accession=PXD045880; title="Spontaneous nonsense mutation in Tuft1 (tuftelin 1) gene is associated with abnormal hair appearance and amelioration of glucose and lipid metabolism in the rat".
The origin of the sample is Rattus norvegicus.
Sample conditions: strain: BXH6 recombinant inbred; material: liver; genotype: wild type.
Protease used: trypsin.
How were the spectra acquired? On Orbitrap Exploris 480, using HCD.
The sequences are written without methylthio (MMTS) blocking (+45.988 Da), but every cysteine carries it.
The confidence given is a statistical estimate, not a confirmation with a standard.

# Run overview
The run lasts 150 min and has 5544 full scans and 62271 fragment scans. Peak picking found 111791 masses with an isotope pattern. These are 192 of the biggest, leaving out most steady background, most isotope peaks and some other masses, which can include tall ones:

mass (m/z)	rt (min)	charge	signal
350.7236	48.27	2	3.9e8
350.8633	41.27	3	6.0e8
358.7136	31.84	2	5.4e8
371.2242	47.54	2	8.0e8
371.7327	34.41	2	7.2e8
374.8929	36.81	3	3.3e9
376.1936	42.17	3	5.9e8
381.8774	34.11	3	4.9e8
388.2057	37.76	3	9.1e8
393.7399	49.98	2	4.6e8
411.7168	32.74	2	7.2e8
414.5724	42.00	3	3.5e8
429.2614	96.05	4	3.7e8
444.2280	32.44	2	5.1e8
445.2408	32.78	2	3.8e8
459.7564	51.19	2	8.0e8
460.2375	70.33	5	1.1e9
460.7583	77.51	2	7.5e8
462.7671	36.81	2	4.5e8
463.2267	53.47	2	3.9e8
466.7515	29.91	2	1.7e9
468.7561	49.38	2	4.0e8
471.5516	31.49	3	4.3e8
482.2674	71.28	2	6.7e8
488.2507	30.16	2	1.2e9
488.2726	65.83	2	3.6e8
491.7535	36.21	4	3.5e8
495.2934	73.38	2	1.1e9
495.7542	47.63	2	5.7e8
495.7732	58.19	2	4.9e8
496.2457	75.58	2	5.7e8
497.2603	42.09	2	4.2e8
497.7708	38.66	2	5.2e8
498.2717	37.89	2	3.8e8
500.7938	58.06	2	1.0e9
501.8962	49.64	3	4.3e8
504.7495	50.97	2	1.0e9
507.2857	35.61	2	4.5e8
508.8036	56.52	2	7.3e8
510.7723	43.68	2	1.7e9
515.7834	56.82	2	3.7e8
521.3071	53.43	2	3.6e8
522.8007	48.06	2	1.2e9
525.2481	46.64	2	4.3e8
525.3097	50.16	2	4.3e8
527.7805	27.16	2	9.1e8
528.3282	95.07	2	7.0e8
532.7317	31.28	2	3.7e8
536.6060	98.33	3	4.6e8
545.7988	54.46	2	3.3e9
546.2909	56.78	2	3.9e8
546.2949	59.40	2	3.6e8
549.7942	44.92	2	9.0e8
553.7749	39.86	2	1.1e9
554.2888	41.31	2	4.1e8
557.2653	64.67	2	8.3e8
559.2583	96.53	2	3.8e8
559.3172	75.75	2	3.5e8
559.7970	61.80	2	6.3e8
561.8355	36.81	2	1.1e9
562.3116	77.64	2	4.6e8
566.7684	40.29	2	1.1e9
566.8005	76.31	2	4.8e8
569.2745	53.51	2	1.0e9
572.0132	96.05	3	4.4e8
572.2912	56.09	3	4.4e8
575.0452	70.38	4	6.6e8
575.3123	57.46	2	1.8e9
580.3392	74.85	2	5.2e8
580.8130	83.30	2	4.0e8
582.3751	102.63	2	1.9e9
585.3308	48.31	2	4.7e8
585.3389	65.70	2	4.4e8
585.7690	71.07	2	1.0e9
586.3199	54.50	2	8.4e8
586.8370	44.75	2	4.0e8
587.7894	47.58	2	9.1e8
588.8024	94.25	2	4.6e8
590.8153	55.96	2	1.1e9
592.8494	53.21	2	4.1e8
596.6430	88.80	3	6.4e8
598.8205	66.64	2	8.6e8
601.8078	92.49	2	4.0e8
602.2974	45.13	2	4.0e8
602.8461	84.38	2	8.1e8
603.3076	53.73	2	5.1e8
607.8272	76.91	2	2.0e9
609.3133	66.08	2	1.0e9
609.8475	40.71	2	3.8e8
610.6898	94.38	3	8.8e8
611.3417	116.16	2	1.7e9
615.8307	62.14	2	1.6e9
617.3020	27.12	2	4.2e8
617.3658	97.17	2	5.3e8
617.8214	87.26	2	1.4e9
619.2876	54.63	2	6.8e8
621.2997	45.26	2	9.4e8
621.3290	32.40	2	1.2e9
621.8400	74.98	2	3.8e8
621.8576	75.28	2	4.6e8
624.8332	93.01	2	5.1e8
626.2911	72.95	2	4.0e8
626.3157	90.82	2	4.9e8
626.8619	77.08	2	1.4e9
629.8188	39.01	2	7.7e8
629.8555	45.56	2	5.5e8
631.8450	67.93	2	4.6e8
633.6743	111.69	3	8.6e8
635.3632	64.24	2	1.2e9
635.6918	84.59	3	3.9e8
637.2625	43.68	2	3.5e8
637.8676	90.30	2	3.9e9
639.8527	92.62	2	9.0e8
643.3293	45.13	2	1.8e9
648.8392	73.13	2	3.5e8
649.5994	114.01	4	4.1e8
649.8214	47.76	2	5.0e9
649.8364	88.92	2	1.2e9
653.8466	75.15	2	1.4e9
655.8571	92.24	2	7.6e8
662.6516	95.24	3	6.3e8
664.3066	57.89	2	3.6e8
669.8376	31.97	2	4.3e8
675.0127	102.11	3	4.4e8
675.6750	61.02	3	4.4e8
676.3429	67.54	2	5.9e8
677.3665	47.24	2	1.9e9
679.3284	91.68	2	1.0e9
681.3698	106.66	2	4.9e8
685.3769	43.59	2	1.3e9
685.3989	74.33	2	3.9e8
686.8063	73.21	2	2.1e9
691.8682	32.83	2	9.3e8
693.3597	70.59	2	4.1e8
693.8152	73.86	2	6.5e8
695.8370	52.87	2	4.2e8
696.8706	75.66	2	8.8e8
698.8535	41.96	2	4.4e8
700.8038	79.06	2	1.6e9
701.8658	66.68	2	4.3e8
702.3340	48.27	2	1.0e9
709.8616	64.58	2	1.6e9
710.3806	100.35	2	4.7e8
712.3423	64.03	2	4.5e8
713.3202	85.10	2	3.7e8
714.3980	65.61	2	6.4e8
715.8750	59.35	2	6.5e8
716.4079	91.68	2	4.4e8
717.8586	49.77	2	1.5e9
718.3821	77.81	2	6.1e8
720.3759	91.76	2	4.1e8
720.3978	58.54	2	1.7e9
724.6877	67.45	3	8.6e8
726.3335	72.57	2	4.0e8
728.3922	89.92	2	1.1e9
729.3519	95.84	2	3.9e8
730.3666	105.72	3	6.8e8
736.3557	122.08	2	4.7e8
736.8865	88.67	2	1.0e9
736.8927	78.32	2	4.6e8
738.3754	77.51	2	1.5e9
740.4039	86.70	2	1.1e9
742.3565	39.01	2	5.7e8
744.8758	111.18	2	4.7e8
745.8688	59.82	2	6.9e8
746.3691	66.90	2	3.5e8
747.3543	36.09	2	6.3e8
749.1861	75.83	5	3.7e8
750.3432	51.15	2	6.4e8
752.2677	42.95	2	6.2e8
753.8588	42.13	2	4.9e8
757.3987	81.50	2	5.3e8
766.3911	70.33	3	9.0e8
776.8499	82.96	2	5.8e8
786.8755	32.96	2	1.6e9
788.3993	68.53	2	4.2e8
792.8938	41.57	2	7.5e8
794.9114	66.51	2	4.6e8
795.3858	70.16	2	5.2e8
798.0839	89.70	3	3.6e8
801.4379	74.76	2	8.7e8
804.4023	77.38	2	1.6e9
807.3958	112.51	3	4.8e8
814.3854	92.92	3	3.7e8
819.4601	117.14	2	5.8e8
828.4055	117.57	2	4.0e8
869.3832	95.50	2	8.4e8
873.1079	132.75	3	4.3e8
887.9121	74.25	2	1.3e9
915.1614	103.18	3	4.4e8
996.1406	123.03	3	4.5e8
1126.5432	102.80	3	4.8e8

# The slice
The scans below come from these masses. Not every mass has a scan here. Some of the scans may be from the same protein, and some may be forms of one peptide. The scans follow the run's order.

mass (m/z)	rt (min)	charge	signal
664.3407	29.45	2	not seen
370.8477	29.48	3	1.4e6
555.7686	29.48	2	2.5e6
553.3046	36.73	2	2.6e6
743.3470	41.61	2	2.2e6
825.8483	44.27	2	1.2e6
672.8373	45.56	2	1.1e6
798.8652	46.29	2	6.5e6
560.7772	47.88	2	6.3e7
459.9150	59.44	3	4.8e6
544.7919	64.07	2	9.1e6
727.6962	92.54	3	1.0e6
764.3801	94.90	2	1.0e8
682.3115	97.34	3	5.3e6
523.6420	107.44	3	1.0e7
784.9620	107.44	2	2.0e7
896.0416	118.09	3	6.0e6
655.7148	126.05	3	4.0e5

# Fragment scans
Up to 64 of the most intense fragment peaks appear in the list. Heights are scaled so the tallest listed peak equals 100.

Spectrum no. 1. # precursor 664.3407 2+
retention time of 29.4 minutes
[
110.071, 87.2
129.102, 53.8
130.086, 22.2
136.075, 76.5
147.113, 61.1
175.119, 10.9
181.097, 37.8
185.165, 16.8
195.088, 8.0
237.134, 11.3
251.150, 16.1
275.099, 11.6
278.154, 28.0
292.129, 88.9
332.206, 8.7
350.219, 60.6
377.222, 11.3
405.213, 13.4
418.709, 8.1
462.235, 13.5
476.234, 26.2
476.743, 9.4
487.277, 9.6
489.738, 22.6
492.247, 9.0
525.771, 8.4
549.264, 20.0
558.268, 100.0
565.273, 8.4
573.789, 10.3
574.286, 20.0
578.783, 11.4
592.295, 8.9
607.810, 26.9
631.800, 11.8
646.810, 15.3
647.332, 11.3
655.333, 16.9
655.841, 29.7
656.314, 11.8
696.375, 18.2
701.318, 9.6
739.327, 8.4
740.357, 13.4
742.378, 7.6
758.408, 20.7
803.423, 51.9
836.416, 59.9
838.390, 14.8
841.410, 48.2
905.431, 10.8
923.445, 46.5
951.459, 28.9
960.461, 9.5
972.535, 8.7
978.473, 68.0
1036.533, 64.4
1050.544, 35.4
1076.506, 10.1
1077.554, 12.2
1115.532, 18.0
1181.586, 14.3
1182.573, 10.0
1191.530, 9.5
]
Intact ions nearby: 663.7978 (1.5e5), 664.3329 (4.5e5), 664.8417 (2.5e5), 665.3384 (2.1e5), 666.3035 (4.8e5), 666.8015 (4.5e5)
Labelled peaks: 147.113 is y1, 278.154 is y2, 377.222 is y3, 740.357 is y6, 841.410 is y7, 978.473 is y8, 489.738 is y8++, 1115.532 is y9, 558.268 is y9++, 607.810 is y10++, 350.219 is b3, 487.277 is b4, 951.459 is b8, 476.234 is b8++, 1050.544 is b9, 525.771 is b9++, 1181.586 is b10, 129.102 is y1-H2O, 130.086 is y1-NH3, 960.461 is y8-H2O, 549.264 is y9-H2O++, 332.206 is b3-H2O, 185.165 is a2, 655.333 is prec-H2O++, 655.841 is prec-NH3++, 237.134 is internal VH, 110.071 is immonium H
Proposed peptide: IVHHTSFEVMK
Assignment confidence: high, 90%
Protein: Sulfotransferase 1B1 (Sult1b1, P52847)
Likely interfering peptide: YQLSPFNHGHK (2+, m/z 664.33): 292.129 is b2, 405.213 is b3, 492.247 is b4, 592.295 is y5, 836.416 is y7, 923.445 is y8, 1036.533 is y9

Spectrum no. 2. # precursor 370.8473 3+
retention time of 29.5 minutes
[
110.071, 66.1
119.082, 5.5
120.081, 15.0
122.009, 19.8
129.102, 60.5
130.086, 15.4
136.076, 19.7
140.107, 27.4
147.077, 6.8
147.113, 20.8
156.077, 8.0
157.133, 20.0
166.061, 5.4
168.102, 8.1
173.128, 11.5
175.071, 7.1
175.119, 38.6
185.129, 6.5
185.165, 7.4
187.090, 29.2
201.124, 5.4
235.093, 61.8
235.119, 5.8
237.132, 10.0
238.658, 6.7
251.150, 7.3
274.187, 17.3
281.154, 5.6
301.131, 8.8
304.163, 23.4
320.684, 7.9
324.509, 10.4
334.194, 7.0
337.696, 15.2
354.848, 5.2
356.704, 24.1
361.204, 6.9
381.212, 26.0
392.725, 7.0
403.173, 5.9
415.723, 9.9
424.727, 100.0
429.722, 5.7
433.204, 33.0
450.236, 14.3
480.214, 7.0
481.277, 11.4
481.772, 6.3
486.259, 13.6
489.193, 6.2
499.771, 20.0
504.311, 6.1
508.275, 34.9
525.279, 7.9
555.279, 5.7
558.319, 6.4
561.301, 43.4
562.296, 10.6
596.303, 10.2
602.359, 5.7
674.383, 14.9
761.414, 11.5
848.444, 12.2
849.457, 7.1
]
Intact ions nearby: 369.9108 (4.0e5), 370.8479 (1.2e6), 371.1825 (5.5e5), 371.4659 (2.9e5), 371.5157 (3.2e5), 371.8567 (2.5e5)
Labelled peaks: 175.119 is y1, 304.163 is y2, 433.204 is y3, 561.301 is y4, 281.154 is y4++, 674.383 is y5, 337.696 is y5++, 761.414 is y6, 381.212 is y6++, 848.444 is y7, 424.727 is y7++, 415.723 is y7-H2O++, 122.009 is a1, 235.093 is a2
Proposed peptide: CLSSLKEER
Assignment confidence: very high, 99%
Protein: 6-phosphogluconate dehydrogenase, decarboxylating (Pgd, P85968)

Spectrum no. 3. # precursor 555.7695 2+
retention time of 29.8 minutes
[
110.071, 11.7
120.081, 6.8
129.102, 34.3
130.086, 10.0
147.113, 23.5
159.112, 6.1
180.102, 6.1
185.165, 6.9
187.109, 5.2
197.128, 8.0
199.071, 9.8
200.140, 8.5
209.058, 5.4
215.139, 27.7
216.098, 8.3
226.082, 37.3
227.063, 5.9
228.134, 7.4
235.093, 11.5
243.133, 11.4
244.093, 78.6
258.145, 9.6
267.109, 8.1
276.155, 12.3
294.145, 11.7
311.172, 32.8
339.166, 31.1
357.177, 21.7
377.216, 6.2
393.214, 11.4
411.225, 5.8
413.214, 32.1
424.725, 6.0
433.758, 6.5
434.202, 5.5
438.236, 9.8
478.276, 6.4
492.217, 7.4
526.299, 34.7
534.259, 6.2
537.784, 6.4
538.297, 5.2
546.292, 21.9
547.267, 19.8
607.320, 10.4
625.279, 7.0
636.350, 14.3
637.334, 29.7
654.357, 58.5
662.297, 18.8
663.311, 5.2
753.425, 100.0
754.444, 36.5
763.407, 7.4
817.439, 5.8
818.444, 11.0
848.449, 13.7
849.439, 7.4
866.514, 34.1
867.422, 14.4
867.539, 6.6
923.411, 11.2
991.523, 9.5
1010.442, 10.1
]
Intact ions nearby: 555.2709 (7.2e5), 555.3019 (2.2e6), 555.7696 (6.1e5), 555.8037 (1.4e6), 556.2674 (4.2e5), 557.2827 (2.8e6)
Labelled peaks: 848.449 is y7, 424.725 is y7++, 235.093 is a2
Proposed peptide: CLSSLKEER
Assignment confidence: low, 45%
Could also be: PSATVKCTEK picked at isotope +1 - very low, 5%
Protein: 6-phosphogluconate dehydrogenase, decarboxylating (Pgd, P85968), if the peptide is right
Likely interfering peptide: ENIVQLHEK (2+, m/z 555.30): 147.113 is y1, 244.093 is b2, 276.155 is y2, 357.177 is b3, 413.214 is y3, 526.299 is y4, 654.357 is y5, 753.425 is y6, 866.514 is y7

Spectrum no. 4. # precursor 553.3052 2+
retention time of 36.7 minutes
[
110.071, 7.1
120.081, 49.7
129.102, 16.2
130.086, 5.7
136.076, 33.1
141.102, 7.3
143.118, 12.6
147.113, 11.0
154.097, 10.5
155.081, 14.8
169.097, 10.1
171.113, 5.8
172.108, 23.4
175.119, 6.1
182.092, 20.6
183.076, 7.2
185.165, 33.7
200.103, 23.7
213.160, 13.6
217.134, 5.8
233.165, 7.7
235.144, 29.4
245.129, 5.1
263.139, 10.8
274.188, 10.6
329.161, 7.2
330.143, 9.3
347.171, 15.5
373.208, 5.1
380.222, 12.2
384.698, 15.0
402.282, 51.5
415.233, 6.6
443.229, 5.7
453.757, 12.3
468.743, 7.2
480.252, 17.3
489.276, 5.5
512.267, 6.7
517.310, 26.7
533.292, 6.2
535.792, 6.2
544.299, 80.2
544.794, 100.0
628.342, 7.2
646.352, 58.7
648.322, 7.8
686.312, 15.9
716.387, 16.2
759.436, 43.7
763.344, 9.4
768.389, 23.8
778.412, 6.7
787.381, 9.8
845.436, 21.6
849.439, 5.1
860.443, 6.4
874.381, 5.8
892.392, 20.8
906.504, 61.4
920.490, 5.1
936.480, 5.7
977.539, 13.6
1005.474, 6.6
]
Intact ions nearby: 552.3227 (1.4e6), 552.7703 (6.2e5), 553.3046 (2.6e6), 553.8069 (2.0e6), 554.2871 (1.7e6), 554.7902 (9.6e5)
Labelled peaks: 147.113 is y1, 402.282 is y3, 517.310 is y4, 646.352 is y5, 759.436 is y6, 380.222 is y6++, 906.504 is y7, 453.757 is y7++, 977.539 is y8, 489.276 is y8++, 200.103 is b2, 347.171 is b3, 480.252 is b8++, 129.102 is y1-H2O, 130.086 is y1-NH3, 628.342 is y5-H2O, 182.092 is b2-H2O, 183.076 is b2-NH3, 329.161 is b3-H2O, 330.143 is b3-NH3, 443.229 is b4-NH3, 686.312 is b6-H2O, 172.108 is a2, 544.299 is prec-H2O++, 544.794 is prec-NH3++, 120.081 is immonium F
Proposed peptide: QAFLEDVRK
Assignment confidence: very high, 99%
Protein: 6-phosphogluconate dehydrogenase, decarboxylating (Pgd, P85968)

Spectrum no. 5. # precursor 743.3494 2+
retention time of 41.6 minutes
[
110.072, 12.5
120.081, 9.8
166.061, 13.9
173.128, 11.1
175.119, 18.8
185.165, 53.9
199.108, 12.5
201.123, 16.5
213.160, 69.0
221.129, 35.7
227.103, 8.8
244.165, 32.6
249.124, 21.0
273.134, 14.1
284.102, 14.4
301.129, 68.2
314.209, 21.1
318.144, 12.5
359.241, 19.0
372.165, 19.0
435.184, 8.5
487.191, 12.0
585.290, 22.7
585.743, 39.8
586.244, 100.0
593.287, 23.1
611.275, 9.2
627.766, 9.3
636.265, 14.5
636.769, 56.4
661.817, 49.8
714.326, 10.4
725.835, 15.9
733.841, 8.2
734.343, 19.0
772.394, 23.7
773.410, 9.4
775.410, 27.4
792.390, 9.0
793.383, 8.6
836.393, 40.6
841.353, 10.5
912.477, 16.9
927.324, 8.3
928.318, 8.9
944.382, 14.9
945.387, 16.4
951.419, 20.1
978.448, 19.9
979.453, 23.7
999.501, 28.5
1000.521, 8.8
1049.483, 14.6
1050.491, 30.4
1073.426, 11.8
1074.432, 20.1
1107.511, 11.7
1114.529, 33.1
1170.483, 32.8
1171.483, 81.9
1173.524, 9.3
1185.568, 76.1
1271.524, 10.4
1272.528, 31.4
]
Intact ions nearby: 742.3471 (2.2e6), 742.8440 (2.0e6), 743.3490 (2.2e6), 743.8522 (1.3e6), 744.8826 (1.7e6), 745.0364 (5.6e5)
Labelled peaks: 175.119 is y1, 359.241 is y3, 775.410 is y7, 912.477 is y8, 999.501 is y9, 1114.529 is y10, 1185.568 is y11, 593.287 is y11++, 661.817 is y12++, 301.129 is b2, 372.165 is b3, 487.191 is b4, 273.134 is a2, 734.343 is prec-H2O++, 110.072 is immonium H
Proposed peptide: YHADSHGMLDLAR
Assignment confidence: very high, 99%
Protein: Acyl-CoA thioesterase 4 (Acot4, D3ZIQ1)
Likely interfering peptide: LVTPEDDEPDEPK (2+, m/z 742.35): 213.160 is b2, 244.165 is y2, 314.209 is b3, 585.290 is y5, 714.326 is y6, 944.382 is y8, 1073.426 is y9, 1170.483 is y10, 1271.524 is y11

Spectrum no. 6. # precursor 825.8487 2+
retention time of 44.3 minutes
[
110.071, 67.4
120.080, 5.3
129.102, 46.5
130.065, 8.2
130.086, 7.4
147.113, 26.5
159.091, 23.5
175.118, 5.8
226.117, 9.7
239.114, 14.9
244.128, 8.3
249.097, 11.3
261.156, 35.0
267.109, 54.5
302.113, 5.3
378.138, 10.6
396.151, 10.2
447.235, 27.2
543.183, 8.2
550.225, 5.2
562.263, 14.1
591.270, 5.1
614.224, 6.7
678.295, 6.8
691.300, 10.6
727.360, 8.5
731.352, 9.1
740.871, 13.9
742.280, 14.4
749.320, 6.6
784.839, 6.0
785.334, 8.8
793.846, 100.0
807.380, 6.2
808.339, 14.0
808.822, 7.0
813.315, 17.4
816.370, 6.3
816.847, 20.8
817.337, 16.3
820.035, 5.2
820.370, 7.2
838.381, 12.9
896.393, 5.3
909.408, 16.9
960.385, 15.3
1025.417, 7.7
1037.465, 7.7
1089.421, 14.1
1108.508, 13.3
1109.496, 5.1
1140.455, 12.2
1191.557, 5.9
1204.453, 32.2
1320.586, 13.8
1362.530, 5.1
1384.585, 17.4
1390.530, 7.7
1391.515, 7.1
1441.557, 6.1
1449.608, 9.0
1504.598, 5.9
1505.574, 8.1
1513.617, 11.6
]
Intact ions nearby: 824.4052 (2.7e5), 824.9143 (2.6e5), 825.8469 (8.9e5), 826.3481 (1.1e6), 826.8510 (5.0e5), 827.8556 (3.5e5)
Labelled peaks: 147.113 is y1, 261.156 is y2, 447.235 is y3, 562.263 is y4, 691.300 is y5, 838.381 is y6, 909.408 is y7, 1037.465 is y8, 1108.508 is y9, 1384.585 is y11, 1513.617 is y12, 267.109 is b2, 396.151 is b3, 543.183 is b4, 614.224 is b5, 742.280 is b6, 813.315 is b7, 960.385 is b8, 1089.421 is b9, 1204.453 is b10, 1390.530 is b11, 1504.598 is b12, 129.102 is y1-H2O, 130.086 is y1-NH3, 244.128 is y2-NH3, 820.370 is y6-H2O, 1320.586 is y11-CH4SO, 249.097 is b2-H2O, 378.138 is b3-H2O, 550.225 is b5-CH4SO, 749.320 is b7-CH4SO, 896.393 is b8-CH4SO, 1140.455 is b10-CH4SO, 239.114 is a2, 793.846 is prec-CH4SO++, 816.847 is prec-H2O++, 817.337 is prec-NH3++, 302.113 is internal DW, 110.071 is immonium H, 120.080 is immonium F, 159.091 is immonium W
Proposed peptide: HEEM[+15.9949]AQAFEDWNK
Assignment confidence: very high, 99%
Protein: 6-phosphogluconate dehydrogenase, decarboxylating (Pgd, P85968)

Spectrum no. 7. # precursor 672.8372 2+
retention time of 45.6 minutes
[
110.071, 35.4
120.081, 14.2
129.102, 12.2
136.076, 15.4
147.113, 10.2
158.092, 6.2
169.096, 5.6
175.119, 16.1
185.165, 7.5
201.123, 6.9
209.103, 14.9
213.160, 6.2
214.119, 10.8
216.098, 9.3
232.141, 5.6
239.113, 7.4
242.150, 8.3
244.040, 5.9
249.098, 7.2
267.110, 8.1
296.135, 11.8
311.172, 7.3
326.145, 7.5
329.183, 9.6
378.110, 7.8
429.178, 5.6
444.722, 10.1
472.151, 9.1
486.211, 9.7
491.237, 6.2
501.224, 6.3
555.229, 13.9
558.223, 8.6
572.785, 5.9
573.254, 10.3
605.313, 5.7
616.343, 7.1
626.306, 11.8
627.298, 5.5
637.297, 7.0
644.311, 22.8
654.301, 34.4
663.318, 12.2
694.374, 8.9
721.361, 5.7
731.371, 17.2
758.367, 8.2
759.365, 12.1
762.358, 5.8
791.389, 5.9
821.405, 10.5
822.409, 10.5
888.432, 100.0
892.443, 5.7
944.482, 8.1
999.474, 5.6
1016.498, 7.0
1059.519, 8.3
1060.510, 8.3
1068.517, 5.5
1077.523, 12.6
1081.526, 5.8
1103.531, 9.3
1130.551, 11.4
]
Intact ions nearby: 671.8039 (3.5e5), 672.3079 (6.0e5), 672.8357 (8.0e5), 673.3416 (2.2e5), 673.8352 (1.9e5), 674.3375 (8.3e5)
Labelled peaks: 175.119 is y1, 232.141 is y2, 663.318 is y6, 791.389 is y7, 888.432 is y8, 444.722 is y8++, 1016.498 is y9, 1103.531 is y10, 242.150 is b3, 329.183 is b4, 158.092 is y1-NH3, 999.474 is y9-NH3, 311.172 is b4-H2O
Proposed peptide: AGLSQPQTSGWGR
Assignment confidence: very high, 99%
Protein: Leucine rich repeat neuronal 4 (Lrrn4, F1LTX4)

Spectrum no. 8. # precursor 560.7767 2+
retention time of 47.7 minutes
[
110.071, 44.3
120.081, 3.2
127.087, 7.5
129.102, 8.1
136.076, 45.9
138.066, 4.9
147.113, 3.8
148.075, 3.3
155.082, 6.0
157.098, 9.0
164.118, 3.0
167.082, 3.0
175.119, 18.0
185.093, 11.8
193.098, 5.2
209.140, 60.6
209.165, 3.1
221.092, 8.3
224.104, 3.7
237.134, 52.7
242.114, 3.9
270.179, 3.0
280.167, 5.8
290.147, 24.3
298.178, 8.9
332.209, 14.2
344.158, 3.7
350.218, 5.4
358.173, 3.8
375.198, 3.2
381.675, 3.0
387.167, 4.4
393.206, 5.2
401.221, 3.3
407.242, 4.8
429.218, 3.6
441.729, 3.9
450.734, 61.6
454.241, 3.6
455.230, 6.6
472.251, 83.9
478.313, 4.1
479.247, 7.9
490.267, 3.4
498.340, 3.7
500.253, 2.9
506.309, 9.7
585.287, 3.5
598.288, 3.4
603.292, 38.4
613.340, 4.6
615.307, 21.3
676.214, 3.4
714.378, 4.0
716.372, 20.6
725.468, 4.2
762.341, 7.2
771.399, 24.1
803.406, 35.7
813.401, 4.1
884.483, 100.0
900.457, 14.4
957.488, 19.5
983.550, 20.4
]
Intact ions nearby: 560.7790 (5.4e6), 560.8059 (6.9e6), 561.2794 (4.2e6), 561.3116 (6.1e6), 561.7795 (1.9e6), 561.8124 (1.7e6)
Labelled peaks: 147.113 is y1, 375.198 is y4, 472.251 is y5, 603.292 is y6, 716.372 is y7, 803.406 is y8, 900.457 is y9, 450.734 is y9++, 957.488 is y10, 479.247 is y10++, 221.092 is b2, 129.102 is y1-H2O, 358.173 is y4-NH3, 393.206 is y8-H2O++, 441.729 is y9-H2O++, 387.167 is b4-H2O, 500.253 is b5-H2O, 193.098 is a2, 290.147 is a3, 127.087 is internal GP-CO, 155.082 is internal GP, 157.098 is internal PS-CO, 167.082 is internal PS-H2O, 185.093 is internal PS, 224.104 is internal GPS-H2O, 242.114 is internal GPS, 280.167 is internal PSL-H2O, 298.178 is internal PSL, 429.218 is internal PSLM, 136.076 is immonium Y
Proposed peptide: YGPSLMPGGNK
Assignment confidence: very high, 99%
Protein: 6-phosphogluconate dehydrogenase, decarboxylating (Pgd, P85968)
Likely interfering peptide: HVLGVPLDDR (2+, m/z 560.81): 175.119 is y1, 237.134 is b2, 350.218 is b3, 407.242 is b4, 506.309 is b5, 615.307 is y5, 714.378 is y6, 771.399 is y7, 884.483 is y8, 983.550 is y9

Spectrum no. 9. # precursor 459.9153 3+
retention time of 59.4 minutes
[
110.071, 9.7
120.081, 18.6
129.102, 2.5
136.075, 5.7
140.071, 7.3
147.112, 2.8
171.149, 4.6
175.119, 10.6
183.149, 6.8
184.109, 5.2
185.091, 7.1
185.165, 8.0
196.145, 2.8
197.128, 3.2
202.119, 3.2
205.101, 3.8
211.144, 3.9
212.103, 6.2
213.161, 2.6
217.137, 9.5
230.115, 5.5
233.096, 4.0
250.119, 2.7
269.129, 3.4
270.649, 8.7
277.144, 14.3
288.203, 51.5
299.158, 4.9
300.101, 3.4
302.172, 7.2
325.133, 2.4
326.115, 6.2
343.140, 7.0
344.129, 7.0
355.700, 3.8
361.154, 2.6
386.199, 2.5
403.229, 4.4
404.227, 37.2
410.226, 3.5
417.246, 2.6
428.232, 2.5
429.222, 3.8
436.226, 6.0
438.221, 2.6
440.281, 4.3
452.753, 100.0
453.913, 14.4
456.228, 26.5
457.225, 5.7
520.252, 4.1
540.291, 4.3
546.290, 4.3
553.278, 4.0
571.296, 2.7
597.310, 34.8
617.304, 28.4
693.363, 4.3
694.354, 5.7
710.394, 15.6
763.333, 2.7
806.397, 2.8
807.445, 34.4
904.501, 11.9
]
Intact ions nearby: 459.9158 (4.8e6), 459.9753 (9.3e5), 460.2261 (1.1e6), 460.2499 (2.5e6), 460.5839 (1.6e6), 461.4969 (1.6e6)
Labelled peaks: 175.119 is y1, 288.203 is y2, 403.229 is y3, 202.119 is y3++, 540.291 is y4, 270.649 is y4++, 597.310 is y5, 299.158 is y5++, 710.394 is y6, 355.700 is y6++, 807.445 is y7, 404.227 is y7++, 904.501 is y8, 452.753 is y8++, 230.115 is b2, 361.154 is b3, 571.296 is b5, 693.363 is y6-NH3, 212.103 is b2-H2O, 343.140 is b3-H2O, 344.129 is b3-NH3, 456.228 is b4-H2O, 553.278 is b5-H2O, 453.913 is prec-H2O+++, 183.149 is internal IP-CO, 205.101 is internal TM-CO, 211.144 is internal IP, 233.096 is internal TM, 520.252 is internal PLGHD, 617.304 is internal PPLGHD, 110.071 is immonium H
Proposed peptide: QTMIPPLGHDLR
Assignment confidence: very high, 99%
Protein: Acyl-CoA thioesterase 4 (Acot4, D3ZIQ1)

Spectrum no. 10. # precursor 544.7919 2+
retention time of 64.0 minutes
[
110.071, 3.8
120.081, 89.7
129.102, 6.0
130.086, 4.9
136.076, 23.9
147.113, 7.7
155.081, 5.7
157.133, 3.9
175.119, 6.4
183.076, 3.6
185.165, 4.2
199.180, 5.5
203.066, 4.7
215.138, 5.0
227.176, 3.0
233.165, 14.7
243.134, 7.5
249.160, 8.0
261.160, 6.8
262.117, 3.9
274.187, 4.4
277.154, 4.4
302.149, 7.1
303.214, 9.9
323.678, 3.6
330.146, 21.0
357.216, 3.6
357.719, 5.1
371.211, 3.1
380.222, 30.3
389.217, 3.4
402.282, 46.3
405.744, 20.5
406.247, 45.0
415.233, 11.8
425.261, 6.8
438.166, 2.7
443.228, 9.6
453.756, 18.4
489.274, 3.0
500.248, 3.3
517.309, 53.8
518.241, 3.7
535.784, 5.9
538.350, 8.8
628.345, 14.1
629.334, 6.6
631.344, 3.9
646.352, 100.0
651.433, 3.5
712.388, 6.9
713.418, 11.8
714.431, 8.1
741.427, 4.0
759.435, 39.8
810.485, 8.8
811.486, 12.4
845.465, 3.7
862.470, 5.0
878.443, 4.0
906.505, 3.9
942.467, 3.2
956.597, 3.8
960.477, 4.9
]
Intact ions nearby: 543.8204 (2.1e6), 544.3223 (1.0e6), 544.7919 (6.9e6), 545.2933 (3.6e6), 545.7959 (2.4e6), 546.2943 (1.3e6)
Relative to scan 4, this peptide measures about 17.03 Da lighter. The peaks in common include that scan's y3, y4, y5, y6, y6++, y7, y7++ and y8++. Shifted by that mass: that scan's b2 to 183.076, b3 to 330.146.
Labelled peaks: 147.113 is y1, 303.214 is y2, 402.282 is y3, 517.309 is y4, 646.352 is y5, 323.678 is y5++, 759.435 is y6, 380.222 is y6++, 906.505 is y7, 453.756 is y7++, 489.274 is y8++, 183.076 is b2, 330.146 is b3, 443.228 is b4, 942.467 is b8, 129.102 is y1-H2O, 130.086 is y1-NH3, 628.345 is y5-H2O, 741.427 is y6-H2O, 155.081 is a2, 302.149 is a3, 415.233 is a4, 535.784 is prec-H2O++, 215.138 is internal LE-CO, 233.165 is internal FL-CO, 243.134 is internal LE, 261.160 is internal FL, 500.248 is internal EDVR, 120.081 is immonium F
Proposed peptide: [-17.0265]-QAFLEDVRK
Assignment confidence: very high, 99%
Protein: 6-phosphogluconate dehydrogenase, decarboxylating (Pgd, P85968)

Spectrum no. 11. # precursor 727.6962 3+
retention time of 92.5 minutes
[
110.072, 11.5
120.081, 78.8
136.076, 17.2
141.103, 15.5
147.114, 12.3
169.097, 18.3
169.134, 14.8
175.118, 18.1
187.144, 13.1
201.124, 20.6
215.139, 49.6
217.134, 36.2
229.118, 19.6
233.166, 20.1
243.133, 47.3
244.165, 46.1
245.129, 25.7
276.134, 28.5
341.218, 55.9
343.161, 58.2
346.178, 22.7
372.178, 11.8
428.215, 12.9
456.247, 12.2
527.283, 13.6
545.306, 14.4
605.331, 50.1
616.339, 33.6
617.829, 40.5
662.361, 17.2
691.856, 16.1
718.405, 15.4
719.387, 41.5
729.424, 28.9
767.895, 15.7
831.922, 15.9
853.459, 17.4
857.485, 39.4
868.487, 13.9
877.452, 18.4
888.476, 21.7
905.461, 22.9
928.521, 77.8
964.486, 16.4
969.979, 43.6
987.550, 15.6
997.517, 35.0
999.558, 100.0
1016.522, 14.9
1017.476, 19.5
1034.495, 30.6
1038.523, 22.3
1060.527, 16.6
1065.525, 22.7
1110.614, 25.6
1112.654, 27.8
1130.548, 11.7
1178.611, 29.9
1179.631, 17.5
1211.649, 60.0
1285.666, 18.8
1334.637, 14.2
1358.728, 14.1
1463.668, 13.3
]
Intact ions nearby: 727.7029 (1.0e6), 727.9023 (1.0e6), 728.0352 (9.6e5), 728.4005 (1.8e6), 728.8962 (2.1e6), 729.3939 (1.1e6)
Labelled peaks: 147.114 is y1, 244.165 is y2, 605.331 is y5, 718.405 is y6, 767.895 is y13++, 831.922 is y14++, 905.461 is y15++, 969.979 is y16++, 1034.495 is y17++, 243.133 is b2, 372.178 is b3, 1463.668 is b12, 215.139 is a2, 120.081 is immonium F, 136.076 is immonium Y
Proposed peptide: IEEFQSRPCDIVIPTYPK
Assignment confidence: very high, 99%
Protein: Sulfotransferase 1B1 (Sult1b1, P52847)
Likely interfering peptide: VDQLAAQLADLAAR (2+, m/z 727.90): 175.118 is y1, 343.161 is b3, 456.247 is b4, 527.283 is b5, 545.306 is y5, 616.339 is y6, 729.424 is y7, 857.485 is y8, 928.521 is y9, 999.558 is y10

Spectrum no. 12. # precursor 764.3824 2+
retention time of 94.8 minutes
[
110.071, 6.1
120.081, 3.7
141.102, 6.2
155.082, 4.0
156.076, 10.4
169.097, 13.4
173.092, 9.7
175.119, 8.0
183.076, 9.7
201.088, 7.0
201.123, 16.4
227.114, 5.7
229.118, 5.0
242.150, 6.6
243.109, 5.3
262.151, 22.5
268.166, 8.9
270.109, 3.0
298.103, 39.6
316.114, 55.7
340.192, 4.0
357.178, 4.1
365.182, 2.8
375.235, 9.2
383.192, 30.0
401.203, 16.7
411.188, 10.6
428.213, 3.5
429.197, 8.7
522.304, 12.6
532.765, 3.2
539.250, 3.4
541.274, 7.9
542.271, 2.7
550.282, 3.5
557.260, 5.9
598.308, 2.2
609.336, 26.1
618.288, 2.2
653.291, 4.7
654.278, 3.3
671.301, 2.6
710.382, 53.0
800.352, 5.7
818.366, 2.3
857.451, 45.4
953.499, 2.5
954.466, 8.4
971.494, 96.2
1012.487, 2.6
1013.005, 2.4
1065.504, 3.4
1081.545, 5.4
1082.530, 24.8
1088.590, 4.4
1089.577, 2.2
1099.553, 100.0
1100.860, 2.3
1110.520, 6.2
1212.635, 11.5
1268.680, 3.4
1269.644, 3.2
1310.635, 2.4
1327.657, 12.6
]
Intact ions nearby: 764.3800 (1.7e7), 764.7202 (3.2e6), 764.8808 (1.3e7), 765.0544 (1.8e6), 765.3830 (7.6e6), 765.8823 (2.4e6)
Labelled peaks: 175.119 is y1, 262.151 is y2, 375.235 is y3, 522.304 is y4, 609.336 is y5, 710.382 is y6, 857.451 is y7, 971.494 is y8, 1099.553 is y9, 550.282 is y9++, 1212.635 is y10, 1327.657 is y11, 201.088 is b2, 316.114 is b3, 429.197 is b4, 557.260 is b5, 671.301 is b6, 818.366 is b7, 954.466 is y8-NH3, 1081.545 is y9-H2O, 1082.530 is y9-NH3, 541.274 is y9-H2O++, 598.308 is y10-NH3++, 1310.635 is y11-NH3, 183.076 is b2-H2O, 298.103 is b3-H2O, 411.188 is b4-H2O, 539.250 is b5-H2O, 653.291 is b6-H2O, 654.278 is b6-NH3, 800.352 is b7-H2O, 173.092 is a2, 401.203 is a4, 201.123 is internal IS, 229.118 is internal DI, 242.150 is internal IQ, 243.109 is internal QN, 357.178 is internal DIQ, 428.213 is internal ADIQ, 120.081 is immonium F
Proposed peptide: EADIQNFTSFISR
Assignment confidence: very high, 99%
Protein: Enoyl-CoA delta isomerase 1, mitochondrial (Eci1, P23965)

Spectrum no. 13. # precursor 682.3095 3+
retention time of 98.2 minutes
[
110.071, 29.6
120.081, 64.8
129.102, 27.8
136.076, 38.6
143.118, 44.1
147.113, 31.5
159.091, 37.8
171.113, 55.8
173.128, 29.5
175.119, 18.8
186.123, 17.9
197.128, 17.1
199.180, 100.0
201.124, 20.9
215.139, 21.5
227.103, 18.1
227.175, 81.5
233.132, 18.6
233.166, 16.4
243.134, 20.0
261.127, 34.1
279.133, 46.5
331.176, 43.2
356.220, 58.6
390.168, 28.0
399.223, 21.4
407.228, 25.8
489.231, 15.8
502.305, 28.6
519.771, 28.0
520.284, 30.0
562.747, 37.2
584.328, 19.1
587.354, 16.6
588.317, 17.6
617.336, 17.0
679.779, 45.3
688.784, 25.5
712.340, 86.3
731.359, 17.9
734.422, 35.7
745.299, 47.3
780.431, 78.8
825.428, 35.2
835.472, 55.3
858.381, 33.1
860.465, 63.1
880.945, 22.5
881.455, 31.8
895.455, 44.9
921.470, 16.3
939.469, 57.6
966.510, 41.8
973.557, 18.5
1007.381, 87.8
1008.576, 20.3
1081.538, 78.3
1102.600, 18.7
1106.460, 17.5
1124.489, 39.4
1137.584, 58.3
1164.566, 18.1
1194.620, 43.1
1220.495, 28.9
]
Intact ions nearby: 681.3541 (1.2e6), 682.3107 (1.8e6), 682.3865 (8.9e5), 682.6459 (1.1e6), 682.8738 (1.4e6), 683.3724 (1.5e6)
Labelled peaks: 147.113 is y1, 745.299 is y6, 858.381 is y7, 1007.381 is y8, 1106.460 is y9, 1220.495 is y10, 712.340 is b6, 825.428 is b7, 939.469 is b8, 519.771 is b9++, 129.102 is y1-H2O, 201.124 is y2-NH3, 110.071 is immonium H, 120.081 is immonium F, 136.076 is immonium Y
Proposed peptide: HFIEQGINVCLCQSYAK
Assignment confidence: high, 90%
Protein: Aspartate aminotransferase, mitochondrial (Got2, P00507)

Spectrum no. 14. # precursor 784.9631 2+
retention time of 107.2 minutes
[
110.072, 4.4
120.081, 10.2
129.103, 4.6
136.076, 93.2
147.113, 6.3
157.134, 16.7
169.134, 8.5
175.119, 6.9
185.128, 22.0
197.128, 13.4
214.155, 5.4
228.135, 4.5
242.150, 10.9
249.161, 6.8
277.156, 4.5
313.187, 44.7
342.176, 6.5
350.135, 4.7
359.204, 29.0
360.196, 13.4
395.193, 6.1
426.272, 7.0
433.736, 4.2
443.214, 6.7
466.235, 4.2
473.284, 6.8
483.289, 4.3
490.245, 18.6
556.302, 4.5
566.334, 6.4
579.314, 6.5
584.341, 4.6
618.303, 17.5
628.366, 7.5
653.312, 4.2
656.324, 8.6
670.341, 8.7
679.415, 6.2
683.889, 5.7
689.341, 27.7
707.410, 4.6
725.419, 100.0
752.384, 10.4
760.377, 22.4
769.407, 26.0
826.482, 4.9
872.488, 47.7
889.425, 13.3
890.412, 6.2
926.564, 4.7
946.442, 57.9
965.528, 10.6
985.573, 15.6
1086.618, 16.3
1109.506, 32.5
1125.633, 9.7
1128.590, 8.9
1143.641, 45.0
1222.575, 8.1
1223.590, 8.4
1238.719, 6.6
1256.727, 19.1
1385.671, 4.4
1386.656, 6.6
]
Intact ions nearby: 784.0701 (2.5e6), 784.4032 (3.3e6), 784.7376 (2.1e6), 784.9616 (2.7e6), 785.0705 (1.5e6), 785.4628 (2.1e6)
Labelled peaks: 147.113 is y1, 628.366 is y6, 725.419 is y7, 872.488 is y8, 985.573 is y9, 1086.618 is y10, 1143.641 is y11, 1256.727 is y12, 185.128 is b2, 313.187 is b3, 426.272 is b4, 483.289 is b5, 584.341 is b6, 129.103 is y1-H2O, 707.410 is y7-H2O, 1125.633 is y11-H2O, 1238.719 is y12-H2O, 683.889 is y13-H2O++, 566.334 is b6-H2O, 679.415 is b7-H2O, 826.482 is b8-H2O, 157.134 is a2, 214.155 is internal LQ-CO, 242.150 is internal LQ, 395.193 is internal PPAE, 579.314 is internal PPAEAL, 120.081 is immonium F
Proposed peptide: ALQLGTLFPPAEALK
Assignment confidence: very high, 99%
Protein: Enoyl-CoA delta isomerase 1, mitochondrial (Eci1, P23965)

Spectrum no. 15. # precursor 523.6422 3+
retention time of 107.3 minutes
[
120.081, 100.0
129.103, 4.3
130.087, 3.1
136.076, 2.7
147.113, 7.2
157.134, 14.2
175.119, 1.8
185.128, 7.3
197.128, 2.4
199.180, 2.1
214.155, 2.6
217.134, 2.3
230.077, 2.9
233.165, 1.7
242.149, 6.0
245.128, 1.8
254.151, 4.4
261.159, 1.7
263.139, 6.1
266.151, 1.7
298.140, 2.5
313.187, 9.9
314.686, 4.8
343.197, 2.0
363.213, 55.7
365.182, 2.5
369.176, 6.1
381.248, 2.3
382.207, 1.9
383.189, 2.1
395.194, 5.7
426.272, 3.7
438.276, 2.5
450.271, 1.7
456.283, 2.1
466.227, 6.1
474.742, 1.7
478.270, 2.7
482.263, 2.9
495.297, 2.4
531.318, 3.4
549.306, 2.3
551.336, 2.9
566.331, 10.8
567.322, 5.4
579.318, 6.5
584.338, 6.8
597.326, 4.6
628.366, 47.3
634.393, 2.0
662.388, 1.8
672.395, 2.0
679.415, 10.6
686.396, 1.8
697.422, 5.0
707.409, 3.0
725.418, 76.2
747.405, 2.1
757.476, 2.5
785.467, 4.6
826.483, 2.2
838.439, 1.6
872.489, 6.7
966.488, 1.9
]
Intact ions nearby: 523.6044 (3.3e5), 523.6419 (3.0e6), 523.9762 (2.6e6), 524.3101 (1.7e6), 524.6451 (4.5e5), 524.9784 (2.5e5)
The same neutral mass as scan 14, in a different charge state and at about the same time. Recurring here: that scan's b2, b3, b4, b6, y1, y6, y7 and y8.
Labelled peaks: 147.113 is y1, 531.318 is y5, 628.366 is y6, 314.686 is y6++, 725.418 is y7, 363.213 is y7++, 872.489 is y8, 185.128 is b2, 313.187 is b3, 426.272 is b4, 584.338 is b6, 697.422 is b7, 129.103 is y1-H2O, 130.087 is y1-NH3, 707.409 is y7-H2O, 566.331 is b6-H2O, 679.415 is b7-H2O, 826.483 is b8-H2O, 157.134 is a2, 214.155 is internal LQ-CO, 217.134 is internal FP-CO, 233.165 is internal LF-CO, 242.149 is internal LQ, 245.128 is internal FP, 261.159 is internal LF, 266.151 is internal PPA, 298.140 is internal PAE, 369.176 is internal PAEA, 395.194 is internal PPAE, 466.227 is internal PPAEA, 482.263 is internal PAEAL, 120.081 is immonium F
Proposed peptide: ALQLGTLFPPAEALK
Assignment confidence: very high, 99%
Protein: Enoyl-CoA delta isomerase 1, mitochondrial (Eci1, P23965)

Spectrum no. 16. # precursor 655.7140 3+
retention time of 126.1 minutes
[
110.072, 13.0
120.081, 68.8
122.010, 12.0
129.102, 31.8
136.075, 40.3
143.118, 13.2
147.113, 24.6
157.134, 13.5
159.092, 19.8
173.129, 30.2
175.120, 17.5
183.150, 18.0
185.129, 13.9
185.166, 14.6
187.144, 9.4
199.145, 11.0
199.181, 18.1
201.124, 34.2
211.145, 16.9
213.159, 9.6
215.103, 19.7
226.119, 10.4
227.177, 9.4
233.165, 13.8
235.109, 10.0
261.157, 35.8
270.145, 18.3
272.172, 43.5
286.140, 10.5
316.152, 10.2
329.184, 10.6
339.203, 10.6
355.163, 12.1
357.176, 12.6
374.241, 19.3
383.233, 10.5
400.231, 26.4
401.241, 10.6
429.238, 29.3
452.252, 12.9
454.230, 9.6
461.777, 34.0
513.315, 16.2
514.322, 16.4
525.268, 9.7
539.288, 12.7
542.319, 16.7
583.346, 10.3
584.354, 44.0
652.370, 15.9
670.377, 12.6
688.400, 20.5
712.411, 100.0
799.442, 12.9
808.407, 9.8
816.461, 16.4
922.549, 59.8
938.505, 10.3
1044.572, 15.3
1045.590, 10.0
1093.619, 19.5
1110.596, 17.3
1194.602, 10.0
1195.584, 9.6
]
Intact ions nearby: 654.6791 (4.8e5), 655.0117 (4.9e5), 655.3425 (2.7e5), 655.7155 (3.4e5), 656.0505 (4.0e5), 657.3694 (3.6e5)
Labelled peaks: 175.120 is y1, 272.172 is y2, 400.231 is y3, 513.315 is y4, 584.354 is y5, 712.411 is y6, 922.549 is y8, 461.777 is y8++, 1093.619 is y10, 270.145 is b3-H2O, 357.176 is b4-H2O, 583.346 is b6-H2O, 670.377 is b7-H2O, 329.184 is internal SLAG, 339.203 is internal PLQ, 401.241 is internal SLSL
Proposed peptide: SSLSLLSLAGNPLQALQPR
Assignment confidence: very high, 99%
Protein: Leucine rich repeat neuronal 4 (Lrrn4, F1LTX4)

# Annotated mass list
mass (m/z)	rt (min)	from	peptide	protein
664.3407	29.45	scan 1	IVHHTSFEVMK	Sult1b1
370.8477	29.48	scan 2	CLSSLKEER	Pgd
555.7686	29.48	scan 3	CLSSLKEER (only a guess)	Pgd, if the peptide is right
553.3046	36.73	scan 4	QAFLEDVRK	Pgd
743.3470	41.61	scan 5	YHADSHGMLDLAR	Acot4
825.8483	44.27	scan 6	HEEM[+15.9949]AQAFEDWNK	Pgd
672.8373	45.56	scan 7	AGLSQPQTSGWGR	Lrrn4
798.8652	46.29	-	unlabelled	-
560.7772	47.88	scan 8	YGPSLMPGGNK	Pgd
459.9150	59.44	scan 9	QTMIPPLGHDLR	Acot4
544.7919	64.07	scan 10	[-17.0265]-QAFLEDVRK	Pgd
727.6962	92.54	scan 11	IEEFQSRPCDIVIPTYPK	Sult1b1
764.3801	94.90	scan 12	EADIQNFTSFISR	Eci1
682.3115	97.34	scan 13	HFIEQGINVCLCQSYAK	Got2
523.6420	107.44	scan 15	ALQLGTLFPPAEALK	Eci1
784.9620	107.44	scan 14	ALQLGTLFPPAEALK	Eci1
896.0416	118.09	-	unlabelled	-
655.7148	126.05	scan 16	SSLSLLSLAGNPLQALQPR	Lrrn4

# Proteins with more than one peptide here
- Scans 1 and 11: 2 peptides of Sulfotransferase 1B1 (Sult1b1, P52847). These scans cover residues 31-48 and 224-234 of its 299 residues.
- Scans 2, 4, 6, 8 and 10: 4 peptides of 6-phosphogluconate dehydrogenase, decarboxylating (Pgd, P85968). These scans cover residues 137-147, 213-225, 289-297 and 317-325 of its 483 residues. Scan 3 may belong here too.
- Scans 5 and 9: 2 peptides of Acyl-CoA thioesterase 4 (Acot4, D3ZIQ1). These scans cover residues 122-134 and 339-350 of its 491 residues.
- Scans 7 and 16: 2 peptides of Leucine rich repeat neuronal 4 (Lrrn4, F1LTX4). These scans cover residues 153-171 and 656-668 of its 735 residues.
- Scans 12, 14 and 15: 2 peptides of Enoyl-CoA delta isomerase 1, mitochondrial (Eci1, P23965). These scans cover residues 192-206 and 258-270 of its 289 residues.